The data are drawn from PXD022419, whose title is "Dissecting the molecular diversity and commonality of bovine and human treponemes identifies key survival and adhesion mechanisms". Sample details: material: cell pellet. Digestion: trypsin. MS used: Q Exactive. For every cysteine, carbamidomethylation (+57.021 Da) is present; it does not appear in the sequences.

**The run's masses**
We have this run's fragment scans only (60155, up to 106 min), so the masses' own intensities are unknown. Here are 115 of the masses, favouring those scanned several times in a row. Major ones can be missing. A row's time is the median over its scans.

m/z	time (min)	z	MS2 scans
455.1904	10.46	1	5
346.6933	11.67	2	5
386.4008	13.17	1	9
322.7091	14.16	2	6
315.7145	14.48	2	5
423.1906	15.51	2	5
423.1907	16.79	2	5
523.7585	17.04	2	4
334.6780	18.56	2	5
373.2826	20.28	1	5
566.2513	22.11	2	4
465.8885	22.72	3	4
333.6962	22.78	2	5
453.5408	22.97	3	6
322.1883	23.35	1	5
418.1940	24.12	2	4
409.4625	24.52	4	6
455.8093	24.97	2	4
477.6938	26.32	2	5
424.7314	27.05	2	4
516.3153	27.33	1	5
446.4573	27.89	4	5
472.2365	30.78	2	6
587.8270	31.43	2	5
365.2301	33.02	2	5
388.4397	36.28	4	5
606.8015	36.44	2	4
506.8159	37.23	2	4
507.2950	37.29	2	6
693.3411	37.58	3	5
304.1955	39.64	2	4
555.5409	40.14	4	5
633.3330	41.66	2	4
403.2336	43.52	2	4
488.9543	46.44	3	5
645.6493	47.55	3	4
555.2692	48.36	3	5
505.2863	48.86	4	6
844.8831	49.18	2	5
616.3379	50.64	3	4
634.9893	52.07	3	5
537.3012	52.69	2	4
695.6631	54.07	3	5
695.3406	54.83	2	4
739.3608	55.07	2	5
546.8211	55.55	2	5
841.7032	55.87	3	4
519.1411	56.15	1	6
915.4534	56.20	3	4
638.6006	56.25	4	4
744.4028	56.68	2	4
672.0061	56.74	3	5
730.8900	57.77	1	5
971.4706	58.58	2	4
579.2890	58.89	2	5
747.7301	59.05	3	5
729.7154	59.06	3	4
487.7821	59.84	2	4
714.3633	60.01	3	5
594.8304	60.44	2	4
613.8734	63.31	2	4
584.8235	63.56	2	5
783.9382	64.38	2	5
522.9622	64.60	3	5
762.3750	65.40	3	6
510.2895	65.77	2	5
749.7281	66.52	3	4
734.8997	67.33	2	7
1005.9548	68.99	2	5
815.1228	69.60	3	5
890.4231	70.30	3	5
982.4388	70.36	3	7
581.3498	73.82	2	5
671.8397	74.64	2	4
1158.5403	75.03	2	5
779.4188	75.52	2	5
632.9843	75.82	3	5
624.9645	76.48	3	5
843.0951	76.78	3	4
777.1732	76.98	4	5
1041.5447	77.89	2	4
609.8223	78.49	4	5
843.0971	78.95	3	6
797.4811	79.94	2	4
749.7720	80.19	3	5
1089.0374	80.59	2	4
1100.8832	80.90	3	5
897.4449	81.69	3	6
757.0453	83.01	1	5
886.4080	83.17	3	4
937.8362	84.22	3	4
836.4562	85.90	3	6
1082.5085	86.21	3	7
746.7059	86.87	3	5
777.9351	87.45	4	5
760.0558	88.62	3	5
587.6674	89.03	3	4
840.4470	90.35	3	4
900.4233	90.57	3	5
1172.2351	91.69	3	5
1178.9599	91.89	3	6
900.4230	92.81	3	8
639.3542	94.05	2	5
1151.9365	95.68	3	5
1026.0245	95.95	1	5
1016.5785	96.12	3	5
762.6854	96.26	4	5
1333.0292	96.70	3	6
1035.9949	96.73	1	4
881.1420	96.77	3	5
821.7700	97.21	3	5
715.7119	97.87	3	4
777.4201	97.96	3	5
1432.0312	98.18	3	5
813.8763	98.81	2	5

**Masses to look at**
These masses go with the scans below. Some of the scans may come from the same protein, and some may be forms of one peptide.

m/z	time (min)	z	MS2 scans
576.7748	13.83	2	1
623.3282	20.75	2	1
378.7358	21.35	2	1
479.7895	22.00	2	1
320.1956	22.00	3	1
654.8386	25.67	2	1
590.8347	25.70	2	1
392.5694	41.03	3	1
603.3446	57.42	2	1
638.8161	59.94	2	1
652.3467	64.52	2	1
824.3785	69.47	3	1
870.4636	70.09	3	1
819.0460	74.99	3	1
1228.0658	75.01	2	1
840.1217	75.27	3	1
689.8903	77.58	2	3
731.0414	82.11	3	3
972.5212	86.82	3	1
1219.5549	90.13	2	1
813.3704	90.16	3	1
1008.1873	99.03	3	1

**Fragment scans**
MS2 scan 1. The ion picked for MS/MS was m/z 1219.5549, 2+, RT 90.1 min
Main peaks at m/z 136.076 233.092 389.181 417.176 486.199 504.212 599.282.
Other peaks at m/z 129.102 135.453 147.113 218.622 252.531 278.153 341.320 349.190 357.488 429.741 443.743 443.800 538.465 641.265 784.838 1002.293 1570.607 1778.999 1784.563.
Rank 1: [Gln->pyro-Glu]-QAAYSLISSYLENNEMYEAMK (good, 90%)
What each peak is: 147.113 y(1)+; 278.153 y(2)+; 349.190 y(3)+; 417.176 b(4)+; 504.212 b(5)+; 129.102 y(1)-H2O+; 486.199 b(5)-H2O+; 599.282 b(6)-H2O+; 389.181 a(4)+; 136.076 Imm-Y

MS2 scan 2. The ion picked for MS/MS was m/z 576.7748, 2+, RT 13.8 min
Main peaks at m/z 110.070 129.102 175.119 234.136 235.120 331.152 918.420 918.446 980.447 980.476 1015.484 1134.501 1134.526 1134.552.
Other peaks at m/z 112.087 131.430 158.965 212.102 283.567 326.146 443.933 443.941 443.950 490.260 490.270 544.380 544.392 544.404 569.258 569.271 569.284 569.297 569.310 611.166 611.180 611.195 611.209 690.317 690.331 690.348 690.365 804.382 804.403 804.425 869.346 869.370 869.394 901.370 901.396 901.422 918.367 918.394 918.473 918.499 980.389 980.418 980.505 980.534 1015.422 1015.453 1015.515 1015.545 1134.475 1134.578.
Rank 1: HPNNAETVDR (firm, 99%)
What each peak is: 175.119 y(1)+; 490.260 y(4)+; 690.348 y(6)+; 804.382 y(7)+; 918.420 y(8)+; 1015.484 y(9)+; 235.120 b(2)+; 901.396 y(8)-NH3+; 331.152 b(3)-H2O+; 212.102 internal-PN; 326.146 internal-PNN; 110.070 Imm-H; 112.087 Imm-R-NH3

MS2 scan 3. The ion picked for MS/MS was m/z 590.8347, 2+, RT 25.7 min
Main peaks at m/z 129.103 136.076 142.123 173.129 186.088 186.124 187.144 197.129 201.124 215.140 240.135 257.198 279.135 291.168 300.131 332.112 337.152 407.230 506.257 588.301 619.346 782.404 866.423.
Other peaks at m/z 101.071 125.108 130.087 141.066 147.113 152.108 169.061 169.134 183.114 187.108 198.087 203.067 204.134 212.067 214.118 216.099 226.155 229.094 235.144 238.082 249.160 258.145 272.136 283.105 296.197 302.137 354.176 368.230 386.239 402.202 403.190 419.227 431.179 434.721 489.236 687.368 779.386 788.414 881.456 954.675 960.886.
Rank 1: not identified
Seems to contain ions of: ANNVYLSQSGK (2+), giving 147.113 y(1)+; 186.088 b(2)+; 204.134 y(2)+; 291.168 y(3)+; 300.131 b(3)+; 419.227 y(4)+; 506.257 y(5)+; 782.404 y(7)+

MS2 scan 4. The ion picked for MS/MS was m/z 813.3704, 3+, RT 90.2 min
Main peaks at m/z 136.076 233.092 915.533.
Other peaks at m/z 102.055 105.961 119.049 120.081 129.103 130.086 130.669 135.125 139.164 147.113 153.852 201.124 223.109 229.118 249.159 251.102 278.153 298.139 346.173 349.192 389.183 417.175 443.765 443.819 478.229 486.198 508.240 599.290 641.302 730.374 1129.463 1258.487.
Same neutral mass as scan 1, in a different charge state and at about the same time. The peaks in common include scan 1's b(4)+, y(1)+, y(2)+ and y(3)+.
Rank 1: [Gln->pyro-Glu]-QAAYSLISSYLENNEMYEAMK (good, 90%)
What each peak is: 147.113 y(1)+; 278.153 y(2)+; 349.192 y(3)+; 478.229 y(4)+; 641.302 y(5)+; 1129.463 y(9)+; 1258.487 y(10)+; 417.175 b(4)+; 730.374 b(7)+; 129.103 y(1)-H2O+; 130.086 y(1)-NH3+; 486.198 b(5)-H2O+; 599.290 b(6)-H2O+; 389.183 a(4)+; 201.124 internal-SL; 223.109 internal-YS-CO; 233.092 internal-YS-H2O; 251.102 internal-YS; 102.055 Imm-E; 136.076 Imm-Y

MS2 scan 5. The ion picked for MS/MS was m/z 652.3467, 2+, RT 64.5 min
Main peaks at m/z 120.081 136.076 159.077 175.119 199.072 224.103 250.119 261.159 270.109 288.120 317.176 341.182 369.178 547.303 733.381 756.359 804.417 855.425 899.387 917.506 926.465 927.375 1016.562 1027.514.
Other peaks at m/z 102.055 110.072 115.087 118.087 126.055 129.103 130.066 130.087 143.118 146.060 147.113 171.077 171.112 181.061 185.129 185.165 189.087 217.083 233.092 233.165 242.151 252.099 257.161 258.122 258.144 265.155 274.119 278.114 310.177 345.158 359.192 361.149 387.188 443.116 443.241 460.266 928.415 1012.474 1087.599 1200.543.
Rank 1: ESAVIAWSWVR (firm, 99%)
What each peak is: 175.119 y(1)+; 460.266 y(3)+; 547.303 y(4)+; 733.381 y(5)+; 804.417 y(6)+; 917.506 y(7)+; 1016.562 y(8)+; 1087.599 y(9)+; 217.083 b(2)+; 288.120 b(3)+; 387.188 b(4)+; 257.161 y(2)-NH3+; 443.241 y(3)-NH3+; 199.072 b(2)-H2O+; 270.109 b(3)-H2O+; 369.178 b(4)-H2O+; 102.055 a(1)+; 189.087 a(2)+; 359.192 a(4)+; 143.118 internal-AV-CO; 159.077 internal-SA; 171.112 internal-AV; 185.129 internal-IA; 258.122 internal-AW; 258.144 internal-SAV; 274.119 internal-WS; 345.158 internal-AWS

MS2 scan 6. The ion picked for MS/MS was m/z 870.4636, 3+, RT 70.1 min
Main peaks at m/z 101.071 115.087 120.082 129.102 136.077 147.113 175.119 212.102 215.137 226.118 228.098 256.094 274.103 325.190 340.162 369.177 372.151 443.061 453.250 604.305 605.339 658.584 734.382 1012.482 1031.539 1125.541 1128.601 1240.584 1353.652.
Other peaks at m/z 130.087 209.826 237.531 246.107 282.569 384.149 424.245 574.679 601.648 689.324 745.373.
Rank 1: NEQIGFVPQNLGALPNLTVSENVR (good, 90%)
What each peak is: 175.119 y(1)+; 604.305 y(5)+; 1031.539 y(9)+; 1128.601 y(10)+; 372.151 b(3)+; 689.324 b(6)+; 340.162 internal-PQN; 101.071 Imm-Q; 120.082 Imm-F
Probable second peptide in the scan: DGTLIDLYDEPYGIR (2+), giving 274.103 b(3)+; 605.339 y(5)+; 734.382 y(6)+; 1240.584 y(10)+

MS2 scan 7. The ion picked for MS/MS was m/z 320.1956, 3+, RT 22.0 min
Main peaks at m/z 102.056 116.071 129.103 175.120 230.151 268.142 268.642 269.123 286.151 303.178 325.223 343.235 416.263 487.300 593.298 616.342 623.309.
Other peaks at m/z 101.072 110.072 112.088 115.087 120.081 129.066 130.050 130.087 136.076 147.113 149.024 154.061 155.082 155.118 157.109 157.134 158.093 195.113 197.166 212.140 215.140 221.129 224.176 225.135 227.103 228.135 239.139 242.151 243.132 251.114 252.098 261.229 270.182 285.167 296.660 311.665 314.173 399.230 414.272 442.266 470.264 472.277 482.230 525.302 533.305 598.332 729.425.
Rank 1: TKIEALQR (firm, 99%)
What each peak is: 175.120 y(1)+; 303.178 y(2)+; 416.263 y(3)+; 487.300 y(4)+; 616.342 y(5)+; 729.425 y(6)+; 230.151 b(2)+; 343.235 b(3)+; 472.277 b(4)+; 157.109 y(1)-H2O+; 158.093 y(1)-NH3+; 285.167 y(2)-H2O+; 286.151 y(2)-NH3+; 598.332 y(5)-H2O+; 212.140 b(2)-H2O+; 325.223 b(3)-H2O+; 525.302 b(5)-H2O+; 215.140 internal-IE-CO; 242.151 internal-LQ; 243.132 internal-IE; 314.173 internal-IEA; 442.266 internal-KIEA; 101.072 Imm-Q; 102.056 Imm-E; 112.088 Imm-R-NH3

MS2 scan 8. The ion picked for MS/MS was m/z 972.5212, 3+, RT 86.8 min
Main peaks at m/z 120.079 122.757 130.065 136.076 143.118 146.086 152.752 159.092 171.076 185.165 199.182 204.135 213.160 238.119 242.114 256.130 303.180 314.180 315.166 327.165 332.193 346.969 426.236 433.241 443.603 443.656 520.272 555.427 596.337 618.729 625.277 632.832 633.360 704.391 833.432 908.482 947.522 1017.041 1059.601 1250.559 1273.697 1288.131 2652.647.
Rank 1: ASTPGTAVGLAWTSLGGDTLLIEAISTQGK (good, 90%)
What each peak is: 204.135 y(2)+; 332.193 y(3)+; 433.241 y(4)+; 520.272 y(5)+; 633.360 y(6)+; 704.391 y(7)+; 833.432 y(8)+; 1059.601 y(10)+; 314.180 y(3)-H2O+; 315.166 y(3)-NH3+; 242.114 b(3)-H2O+; 908.482 b(11)-H2O+; 238.119 internal-TPG-H2O; 256.130 internal-TPG; 327.165 internal-PGTA; 426.236 internal-PGTAV; 159.092 Imm-W

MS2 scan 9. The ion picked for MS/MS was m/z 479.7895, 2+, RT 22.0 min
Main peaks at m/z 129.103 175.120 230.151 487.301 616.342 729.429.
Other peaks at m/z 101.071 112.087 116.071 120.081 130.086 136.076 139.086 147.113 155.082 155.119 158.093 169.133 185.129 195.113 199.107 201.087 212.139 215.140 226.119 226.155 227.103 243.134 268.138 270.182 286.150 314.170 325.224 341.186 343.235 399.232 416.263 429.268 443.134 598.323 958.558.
The same neutral mass as scan 7, in a different charge state and at about the same time. Shared peaks include that scan's b(2)+, b(3)+, y(1)+, y(3)+, y(4)+, y(5)+ and y(6)+.
Rank 1: TKIEALQR (firm, 99%)
What each peak is: 175.120 y(1)+; 416.263 y(3)+; 487.301 y(4)+; 616.342 y(5)+; 729.429 y(6)+; 429.268 y(7)++; 230.151 b(2)+; 343.235 b(3)+; 158.093 y(1)-NH3+; 286.150 y(2)-NH3+; 399.232 y(3)-NH3+; 212.139 b(2)-H2O+; 325.224 b(3)-H2O+; 185.129 internal-AL; 201.087 internal-EA; 215.140 internal-IE-CO; 243.134 internal-IE; 314.170 internal-IEA; 101.071 Imm-Q; 112.087 Imm-R-NH3

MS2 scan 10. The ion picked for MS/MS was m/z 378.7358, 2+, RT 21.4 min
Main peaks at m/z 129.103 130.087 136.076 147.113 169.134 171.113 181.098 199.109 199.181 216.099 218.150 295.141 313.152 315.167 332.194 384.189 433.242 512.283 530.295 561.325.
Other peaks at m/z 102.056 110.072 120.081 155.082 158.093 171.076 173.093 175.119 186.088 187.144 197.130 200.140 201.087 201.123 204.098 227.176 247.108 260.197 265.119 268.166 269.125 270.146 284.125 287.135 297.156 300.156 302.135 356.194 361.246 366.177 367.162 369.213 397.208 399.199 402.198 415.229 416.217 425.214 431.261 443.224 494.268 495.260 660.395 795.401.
Rank 1: LIPTNAK (firm, 98%)
What each peak is: 147.113 y(1)+; 218.150 y(2)+; 332.194 y(3)+; 433.242 y(4)+; 530.295 y(5)+; 227.176 b(2)+; 129.103 y(1)-H2O+; 130.087 y(1)-NH3+; 200.140 y(2)-H2O+; 201.123 y(2)-NH3+; 315.167 y(3)-NH3+; 415.229 y(4)-H2O+; 416.217 y(4)-NH3+; 512.283 y(5)-H2O+; 199.181 a(2)+; 158.093 internal-NA-CO; 171.113 internal-PT-CO; 181.098 internal-PT-H2O; 186.088 internal-NA; 199.109 internal-PT; 216.099 internal-TN; 269.125 internal-TNA-H2O; 287.135 internal-TNA; 295.141 internal-PTN-H2O; 313.152 internal-PTN; 384.189 internal-PTNA

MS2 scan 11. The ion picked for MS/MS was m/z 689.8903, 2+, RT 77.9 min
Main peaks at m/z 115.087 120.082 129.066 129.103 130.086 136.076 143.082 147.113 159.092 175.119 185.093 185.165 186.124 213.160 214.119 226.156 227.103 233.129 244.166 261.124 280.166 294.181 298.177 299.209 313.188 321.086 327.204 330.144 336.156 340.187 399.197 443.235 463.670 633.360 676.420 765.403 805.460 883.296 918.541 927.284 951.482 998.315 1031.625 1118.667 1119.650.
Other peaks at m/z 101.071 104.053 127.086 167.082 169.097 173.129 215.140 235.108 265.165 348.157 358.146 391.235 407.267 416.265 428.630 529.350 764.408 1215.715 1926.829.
Rank 1: YPSIIEFLAVAR (firm, 99%)
What each peak is: 175.119 y(1)+; 416.265 y(4)+; 529.350 y(5)+; 676.420 y(6)+; 805.460 y(7)+; 918.541 y(8)+; 1031.625 y(9)+; 1118.667 y(10)+; 1215.715 y(11)+; 261.124 b(2)+; 348.157 b(3)+; 330.144 b(3)-H2O+; 443.235 b(4)-H2O+; 233.129 a(2)+; 280.166 internal-PSI-H2O; 298.177 internal-PSI; 120.082 Imm-F; 136.076 Imm-Y
Probable second peptide in the scan: GGVLVWMPEIFK (2+), giving 147.113 y(1)+; 214.119 b(3)+; 294.181 y(2)+; 327.204 b(4)+; 407.267 y(3)+; 633.360 y(5)+; 764.408 y(6)+

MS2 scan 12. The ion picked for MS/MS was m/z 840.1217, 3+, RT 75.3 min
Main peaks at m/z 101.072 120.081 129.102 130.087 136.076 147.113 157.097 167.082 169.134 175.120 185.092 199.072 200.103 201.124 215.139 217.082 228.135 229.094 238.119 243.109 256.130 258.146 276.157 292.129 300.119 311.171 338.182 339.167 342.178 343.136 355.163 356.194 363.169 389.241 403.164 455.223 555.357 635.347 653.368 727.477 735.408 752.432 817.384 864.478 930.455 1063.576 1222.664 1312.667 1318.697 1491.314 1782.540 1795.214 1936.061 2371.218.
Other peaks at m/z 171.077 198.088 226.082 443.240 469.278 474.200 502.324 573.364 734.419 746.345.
Rank 1: QNILTTVTDTLPSAAQYQAILEK (firm, 99%)
What each peak is: 147.113 y(1)+; 276.157 y(2)+; 389.241 y(3)+; 502.324 y(4)+; 573.364 y(5)+; 864.478 y(7)+; 1063.576 y(9)+; 1318.697 y(12)+; 243.109 b(2)+; 356.194 b(3)+; 469.278 b(4)+; 129.102 y(1)-H2O+; 130.087 y(1)-NH3+; 258.146 y(2)-H2O+; 555.357 y(5)-H2O+; 226.082 b(2)-NH3+; 338.182 b(3)-H2O+; 339.167 b(3)-NH3+; 653.368 b(6)-H2O+; 752.432 b(7)-H2O+; 101.072 a(1)+; 157.097 internal-PS-CO; 167.082 internal-PS-H2O; 185.092 internal-PS; 199.072 internal-TD-H2O; 200.103 internal-AQ; 201.124 internal-TV; 215.139 internal-LT; 217.082 internal-TD; 228.135 internal-NI; 238.119 internal-PSA-H2O; 256.130 internal-PSA; 292.129 internal-QY; 363.169 internal-AQY; 455.223 internal-PSAAQ; 136.076 Imm-Y

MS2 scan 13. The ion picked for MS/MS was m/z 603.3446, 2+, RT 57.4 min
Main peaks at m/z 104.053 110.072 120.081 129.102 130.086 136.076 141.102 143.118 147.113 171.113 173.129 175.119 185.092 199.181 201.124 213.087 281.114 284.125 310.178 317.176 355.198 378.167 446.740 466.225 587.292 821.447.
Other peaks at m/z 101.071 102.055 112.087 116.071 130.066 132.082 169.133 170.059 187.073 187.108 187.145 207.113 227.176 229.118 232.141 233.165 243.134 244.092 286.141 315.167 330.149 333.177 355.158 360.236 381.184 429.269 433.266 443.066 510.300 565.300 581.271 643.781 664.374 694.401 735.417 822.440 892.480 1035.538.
Rank 1: SIIPDAVSLYK (tentative, 55%)
What each peak is: 147.113 y(1)+; 310.178 y(2)+; 510.300 y(4)+; 892.480 y(8)+; 446.740 y(8)++; 201.124 b(2)+; 129.102 y(1)-H2O+; 130.086 y(1)-NH3+; 173.129 a(2)+; 284.125 internal-PDA; 286.141 internal-DAV; 136.076 Imm-Y

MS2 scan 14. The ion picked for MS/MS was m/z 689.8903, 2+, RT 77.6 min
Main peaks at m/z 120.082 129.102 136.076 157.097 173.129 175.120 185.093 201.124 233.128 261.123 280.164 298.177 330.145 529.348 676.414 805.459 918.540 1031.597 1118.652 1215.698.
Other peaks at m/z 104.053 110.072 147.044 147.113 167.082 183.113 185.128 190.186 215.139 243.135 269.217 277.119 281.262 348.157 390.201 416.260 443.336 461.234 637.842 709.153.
The same precursor as scan 11 and at about the same time. Shared peaks include that scan's y(1)+, y(4)+, y(5)+, y(6)+, y(7)+, y(8)+, y(10)+ and y(11)+.
Rank 1: YPSIIEFLAVAR (firm, 99%)
What each peak is: 175.120 y(1)+; 416.260 y(4)+; 529.348 y(5)+; 676.414 y(6)+; 805.459 y(7)+; 918.540 y(8)+; 1118.652 y(10)+; 1215.698 y(11)+; 261.123 b(2)+; 348.157 b(3)+; 461.234 b(4)+; 330.145 b(3)-H2O+; 233.128 a(2)+; 157.097 internal-PS-CO; 167.082 internal-PS-H2O; 173.129 internal-SI-CO; 183.113 internal-SI-H2O; 185.093 internal-PS; 185.128 internal-LA; 201.124 internal-SI; 215.139 internal-IE-CO; 243.135 internal-IE; 277.119 internal-EF; 280.164 internal-PSI-H2O; 298.177 internal-PSI; 390.201 internal-IEF; 120.082 Imm-F; 136.076 Imm-Y

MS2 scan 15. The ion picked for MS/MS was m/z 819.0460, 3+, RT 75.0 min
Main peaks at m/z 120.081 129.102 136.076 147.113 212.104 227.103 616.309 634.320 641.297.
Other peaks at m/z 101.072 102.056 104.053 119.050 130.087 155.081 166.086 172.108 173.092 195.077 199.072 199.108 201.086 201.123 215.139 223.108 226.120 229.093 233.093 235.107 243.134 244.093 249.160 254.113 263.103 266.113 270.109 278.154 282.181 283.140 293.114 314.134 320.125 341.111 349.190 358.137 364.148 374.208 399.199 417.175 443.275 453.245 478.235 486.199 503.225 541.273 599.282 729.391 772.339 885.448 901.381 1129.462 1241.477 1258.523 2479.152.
Against scan 1, this peptide measures about 17.02 Da heavier. Recurring here: that scan's y(1)+, y(2)+ and y(3)+.
Rank 1: QAAYSLISSYLENNEMYEAMK (firm, 99%)
What each peak is: 147.113 y(1)+; 278.154 y(2)+; 349.190 y(3)+; 478.235 y(4)+; 641.297 y(5)+; 772.339 y(6)+; 901.381 y(7)+; 1129.462 y(9)+; 634.320 b(6)+; 129.102 y(1)-H2O+; 130.087 y(1)-NH3+; 1241.477 y(10)-NH3+; 254.113 b(3)-NH3+; 417.175 b(4)-NH3+; 503.225 b(5)-H2O+; 616.309 b(6)-H2O+; 729.391 b(7)-H2O+; 101.072 a(1)+; 172.108 a(2)+; 173.092 internal-EA-CO; 201.086 internal-EA; 201.123 internal-SL; 215.139 internal-LE-CO; 229.093 internal-NN; 235.107 internal-AY; 243.134 internal-LE; 244.093 internal-EN; 293.114 internal-YE; 358.137 internal-ENN; 364.148 internal-YEA; 102.056 Imm-E; 104.053 Imm-M; 136.076 Imm-Y

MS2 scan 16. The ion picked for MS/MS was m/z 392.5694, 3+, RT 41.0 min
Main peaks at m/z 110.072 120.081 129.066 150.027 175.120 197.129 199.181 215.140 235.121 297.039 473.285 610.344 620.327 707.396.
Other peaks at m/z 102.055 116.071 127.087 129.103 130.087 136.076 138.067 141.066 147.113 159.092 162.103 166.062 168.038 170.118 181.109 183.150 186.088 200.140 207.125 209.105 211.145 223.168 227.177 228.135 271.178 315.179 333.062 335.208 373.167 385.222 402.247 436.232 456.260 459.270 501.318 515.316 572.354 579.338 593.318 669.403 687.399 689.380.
Rank 1: EIIIPHANLR (firm, 99%)
What each peak is: 175.120 y(1)+; 402.247 y(3)+; 473.285 y(4)+; 610.344 y(5)+; 707.396 y(6)+; 271.178 y(2)-NH3+; 385.222 y(3)-NH3+; 456.260 y(4)-NH3+; 593.318 y(5)-NH3+; 515.316 y(9)-NH3++; 102.055 a(1)+; 215.140 a(2)+; 181.109 internal-HA-CO; 183.150 internal-IP-CO; 186.088 internal-AN; 199.181 internal-II-CO; 200.140 internal-NL-CO; 207.125 internal-PH-CO; 209.105 internal-HA; 211.145 internal-IP; 227.177 internal-II; 228.135 internal-NL; 235.121 internal-PH; 436.232 internal-HANL; 110.072 Imm-H

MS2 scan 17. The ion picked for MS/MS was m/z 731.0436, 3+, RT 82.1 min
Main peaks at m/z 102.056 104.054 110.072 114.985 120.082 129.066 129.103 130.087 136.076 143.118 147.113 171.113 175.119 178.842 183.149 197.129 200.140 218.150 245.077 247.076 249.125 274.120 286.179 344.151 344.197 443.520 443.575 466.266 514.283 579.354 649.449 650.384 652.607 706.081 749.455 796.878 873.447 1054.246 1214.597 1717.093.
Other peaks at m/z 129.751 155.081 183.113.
Rank 1: GISFHPVETMDEVVALTFAK (good, 90%)
What each peak is: 147.113 y(1)+; 218.150 y(2)+; 183.113 y(3)++; 466.266 y(4)+; 579.354 y(5)+; 650.384 y(6)+; 749.455 y(7)+; 171.113 b(2)+; 129.103 y(1)-H2O+; 130.087 y(1)-NH3+; 200.140 y(2)-H2O+; 143.118 a(2)+; 197.129 internal-PV; 245.077 internal-DE; 247.076 internal-MD; 249.125 internal-TF; 102.056 Imm-E; 104.054 Imm-M; 110.072 Imm-H; 120.082 Imm-F

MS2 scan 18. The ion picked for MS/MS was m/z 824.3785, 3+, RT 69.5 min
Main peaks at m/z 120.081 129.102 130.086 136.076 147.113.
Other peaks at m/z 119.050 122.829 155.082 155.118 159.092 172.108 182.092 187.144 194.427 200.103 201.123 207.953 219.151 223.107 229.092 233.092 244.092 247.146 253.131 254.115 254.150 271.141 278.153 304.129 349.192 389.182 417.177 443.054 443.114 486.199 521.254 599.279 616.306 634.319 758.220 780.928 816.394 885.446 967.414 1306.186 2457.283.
Compared with scan 15, this peptide measures about 16.00 Da heavier. Shared peaks include that scan's b(6)+, y(1)+, y(2)+ and y(3)+.
Rank 1: QAAYSLISSYLENNEM[Oxidation]YEAMK (good, 90%)
What each peak is: 147.113 y(1)+; 278.153 y(2)+; 349.192 y(3)+; 200.103 b(2)+; 271.141 b(3)+; 634.319 b(6)+; 129.102 y(1)-H2O+; 130.086 y(1)-NH3+; 967.414 y(8)-CH4SO+; 182.092 b(2)-H2O+; 253.131 b(3)-H2O+; 254.115 b(3)-NH3+; 417.177 b(4)-NH3+; 616.306 b(6)-H2O+; 172.108 a(2)+; 201.123 internal-SL; 229.092 internal-NN; 244.092 internal-EN; 136.076 Imm-Y

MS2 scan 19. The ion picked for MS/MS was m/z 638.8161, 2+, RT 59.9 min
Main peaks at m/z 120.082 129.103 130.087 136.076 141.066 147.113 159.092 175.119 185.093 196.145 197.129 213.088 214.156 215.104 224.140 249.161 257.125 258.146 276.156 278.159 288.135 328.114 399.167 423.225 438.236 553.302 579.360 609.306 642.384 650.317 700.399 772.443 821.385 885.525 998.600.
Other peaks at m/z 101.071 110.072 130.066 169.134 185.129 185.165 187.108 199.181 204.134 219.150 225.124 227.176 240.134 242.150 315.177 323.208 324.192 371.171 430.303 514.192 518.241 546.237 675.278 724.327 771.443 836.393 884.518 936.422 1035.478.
Rank 1: QLVDPDWFEK (firm, 99%)
What each peak is: 147.113 y(1)+; 276.156 y(2)+; 423.225 y(3)+; 609.306 y(4)+; 724.327 y(5)+; 821.385 y(6)+; 936.422 y(7)+; 1035.478 y(8)+; 518.241 y(8)++; 242.150 b(2)+; 553.302 b(5)+; 129.103 y(1)-H2O+; 130.087 y(1)-NH3+; 258.146 y(2)-H2O+; 224.140 b(2)-H2O+; 225.124 b(2)-NH3+; 323.208 b(3)-H2O+; 324.192 b(3)-NH3+; 438.236 b(4)-H2O+; 650.317 b(6)-H2O+; 836.393 b(7)-H2O+; 101.071 a(1)+; 214.156 a(2)+; 185.093 internal-DP-CO; 187.108 internal-VD-CO; 213.088 internal-DP; 215.104 internal-VD; 328.114 internal-DPD; 399.167 internal-PDW; 514.192 internal-DPDW; 546.237 internal-PDWF; 675.278 internal-PDWFE; 120.082 Imm-F; 159.092 Imm-W

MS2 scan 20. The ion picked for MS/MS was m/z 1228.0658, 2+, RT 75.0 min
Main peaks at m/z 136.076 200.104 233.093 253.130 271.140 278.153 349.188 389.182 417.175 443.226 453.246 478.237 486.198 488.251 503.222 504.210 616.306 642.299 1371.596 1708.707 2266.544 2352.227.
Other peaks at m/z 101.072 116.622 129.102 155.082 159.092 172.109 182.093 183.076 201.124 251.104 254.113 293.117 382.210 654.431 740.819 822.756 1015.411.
The same neutral mass as scan 15, in a different charge state and at about the same time. Shared peaks include that scan's y(2)+, y(3)+ and y(4)+.
Rank 1: QAAYSLISSYLENNEMYEAMK (good, 90%)
What each peak is: 278.153 y(2)+; 349.188 y(3)+; 478.237 y(4)+; 1015.411 y(8)+; 1371.596 y(11)+; 1708.707 y(14)+; 200.104 b(2)+; 271.140 b(3)+; 129.102 y(1)-H2O+; 182.093 b(2)-H2O+; 183.076 b(2)-NH3+; 253.130 b(3)-H2O+; 254.113 b(3)-NH3+; 417.175 b(4)-NH3+; 503.222 b(5)-H2O+; 504.210 b(5)-NH3+; 616.306 b(6)-H2O+; 101.072 a(1)+; 172.109 a(2)+; 201.124 internal-SL; 233.093 internal-YS-H2O; 251.104 internal-YS; 136.076 Imm-Y

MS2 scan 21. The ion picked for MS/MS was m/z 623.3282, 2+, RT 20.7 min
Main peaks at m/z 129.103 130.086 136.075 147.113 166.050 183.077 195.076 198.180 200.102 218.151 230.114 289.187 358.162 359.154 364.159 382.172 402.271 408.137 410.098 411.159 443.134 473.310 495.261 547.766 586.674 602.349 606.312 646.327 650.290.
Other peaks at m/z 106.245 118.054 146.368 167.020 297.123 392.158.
Rank 1: AQNTTQEAIAAK (firm, 99%)
What each peak is: 147.113 y(1)+; 218.151 y(2)+; 289.187 y(3)+; 402.271 y(4)+; 473.310 y(5)+; 602.349 y(6)+; 200.102 b(2)+; 129.103 y(1)-H2O+; 130.086 y(1)-NH3+; 183.077 b(2)-NH3+; 297.123 b(3)-NH3+; 230.114 internal-TQ; 359.154 internal-TQE

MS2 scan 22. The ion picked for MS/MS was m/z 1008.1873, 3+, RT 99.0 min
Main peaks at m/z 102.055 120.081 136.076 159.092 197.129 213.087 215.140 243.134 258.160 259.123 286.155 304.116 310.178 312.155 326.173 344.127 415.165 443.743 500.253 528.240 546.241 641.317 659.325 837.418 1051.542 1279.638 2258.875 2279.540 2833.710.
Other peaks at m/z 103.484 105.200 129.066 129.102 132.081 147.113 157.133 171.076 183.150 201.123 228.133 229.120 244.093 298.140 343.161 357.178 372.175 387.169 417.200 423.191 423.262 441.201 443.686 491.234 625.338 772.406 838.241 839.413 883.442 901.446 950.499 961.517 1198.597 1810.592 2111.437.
Rank 1: EITSDILEIESVWVQDITIPDMALYK selected as M+1 (firm, 98%)
What each peak is: 147.113 y(1)+; 310.178 y(2)+; 423.262 y(3)+; 625.338 y(5)+; 837.418 y(7)+; 950.499 y(8)+; 1051.542 y(9)+; 1279.638 y(11)+; 243.134 b(2)+; 546.241 b(5)+; 659.325 b(6)+; 772.406 b(7)+; 901.446 b(8)+; 129.102 y(1)-H2O+; 326.173 b(3)-H2O+; 528.240 b(5)-H2O+; 641.317 b(6)-H2O+; 883.442 b(8)-H2O+; 102.055 a(1)+; 215.140 a(2)+; 201.123 internal-DI-CO; 213.087 internal-PD; 228.133 internal-VQ; 229.120 internal-DI; 244.093 internal-QD; 258.160 internal-VW-CO; 286.155 internal-VW; 304.116 internal-TSD; 343.161 internal-VQD; 344.127 internal-PDM; 357.178 internal-QDI; 372.175 internal-EIE; 415.165 internal-PDMA; 417.200 internal-ITSD; 136.076 Imm-Y; 159.092 Imm-W

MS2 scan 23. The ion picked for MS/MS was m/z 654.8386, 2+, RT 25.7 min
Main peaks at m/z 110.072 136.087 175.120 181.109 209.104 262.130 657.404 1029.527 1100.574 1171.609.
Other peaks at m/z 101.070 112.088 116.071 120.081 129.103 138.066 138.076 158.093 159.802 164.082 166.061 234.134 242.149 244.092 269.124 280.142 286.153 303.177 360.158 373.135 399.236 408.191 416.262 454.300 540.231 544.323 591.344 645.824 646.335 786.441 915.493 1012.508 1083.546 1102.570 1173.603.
Rank 1: HAANEELQLQR (firm, 99%)
What each peak is: 175.120 y(1)+; 303.177 y(2)+; 416.262 y(3)+; 544.323 y(4)+; 657.404 y(5)+; 786.441 y(6)+; 915.493 y(7)+; 1029.527 y(8)+; 1100.574 y(9)+; 1171.609 y(10)+; 209.104 b(2)+; 280.142 b(3)+; 158.093 y(1)-NH3+; 286.153 y(2)-NH3+; 399.236 y(3)-NH3+; 1012.508 y(8)-NH3+; 1083.546 y(9)-NH3+; 262.130 b(3)-H2O+; 181.109 a(2)+; 645.824 p-H2O++; 646.335 p-NH3++; 242.149 internal-LQ; 244.092 internal-NE; 373.135 internal-NEE; 101.070 Imm-Q; 110.072 Imm-H; 112.088 Imm-R-NH3

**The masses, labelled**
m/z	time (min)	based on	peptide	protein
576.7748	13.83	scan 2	HPNNAETVDR	DNA-binding helix-turn-helix protein (A0A0B7GUX6)
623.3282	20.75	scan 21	AQNTTQEAIAAK	a variant or close relative of DNA-binding helix-turn-helix protein (A0A0B7GUX6)
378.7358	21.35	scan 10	LIPTNAK	Band 7 domain-containing protein (A0A0B7H018)
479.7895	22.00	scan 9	TKIEALQR	Band 7 domain-containing protein (A0A0B7H018)
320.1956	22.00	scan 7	TKIEALQR	Band 7 domain-containing protein (A0A0B7H018)
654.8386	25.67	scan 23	HAANEELQLQR	Band 7 domain-containing protein (A0A0B7H018)
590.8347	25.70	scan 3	unlabelled	-
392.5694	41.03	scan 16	EIIIPHANLR	lon
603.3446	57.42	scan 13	SIIPDAVSLYK (uncertain)	DNA-binding helix-turn-helix protein (A0A0B7GUX6), if the peptide is right
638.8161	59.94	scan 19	QLVDPDWFEK	lon
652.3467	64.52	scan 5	ESAVIAWSWVR	lon
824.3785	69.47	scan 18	QAAYSLISSYLENNEM[Oxidation]YEAMK	Band 7 domain-containing protein (A0A0B7H018)
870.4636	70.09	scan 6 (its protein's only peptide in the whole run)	NEQIGFVPQNLGALPNLTVSENVR	ABC transporter, ATP-binding protein (A0A0B7GYC8) (rests on one peptide)
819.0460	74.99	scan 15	QAAYSLISSYLENNEMYEAMK	Band 7 domain-containing protein (A0A0B7H018)
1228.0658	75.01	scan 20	QAAYSLISSYLENNEMYEAMK	Band 7 domain-containing protein (A0A0B7H018)
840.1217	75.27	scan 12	QNILTTVTDTLPSAAQYQAILEK	Band 7 domain-containing protein (A0A0B7H018)
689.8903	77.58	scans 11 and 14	YPSIIEFLAVAR	Band 7 domain-containing protein (A0A0B7H018)
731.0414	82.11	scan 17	GISFHPVETMDEVVALTFAK	lon
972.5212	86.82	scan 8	ASTPGTAVGLAWTSLGGDTLLIEAISTQGK	lon
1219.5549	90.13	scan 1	[Gln->pyro-Glu]-QAAYSLISSYLENNEMYEAMK	Band 7 domain-containing protein (A0A0B7H018)
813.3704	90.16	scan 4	[Gln->pyro-Glu]-QAAYSLISSYLENNEMYEAMK	Band 7 domain-containing protein (A0A0B7H018)
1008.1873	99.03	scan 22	EITSDILEIESVWVQDITIPDMALYK selected as M+1	Band 7 domain-containing protein (A0A0B7H018)

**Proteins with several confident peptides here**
- Scans 1, 4, 7, 9, 10, 11, 12, 14, 15, 18, 20, 22 and 23: 7 peptides of Band 7 domain-containing protein (FUT82_07710, A0A0B7H018, Treponema phagedenis). These scans cover residues 63-69, 78-100, 142-170, 183-208, 235-245 and 256-267 of its 295 residues.
- Scans 2 and 21: 2 peptides of DNA-binding helix-turn-helix protein (TPHV1_10139, A0A0B7GUX6, Treponema phagedenis) or of its close relatives. Scan 13 may belong here too.
- Scans 5, 8, 16, 17 and 19: 5 peptides of Lon protease (lon, A0A0B7GSF2, Treponema phagedenis). These scans cover residues 651-680, 695-705, 712-721, 793-802 and 814-833 of its 839 residues.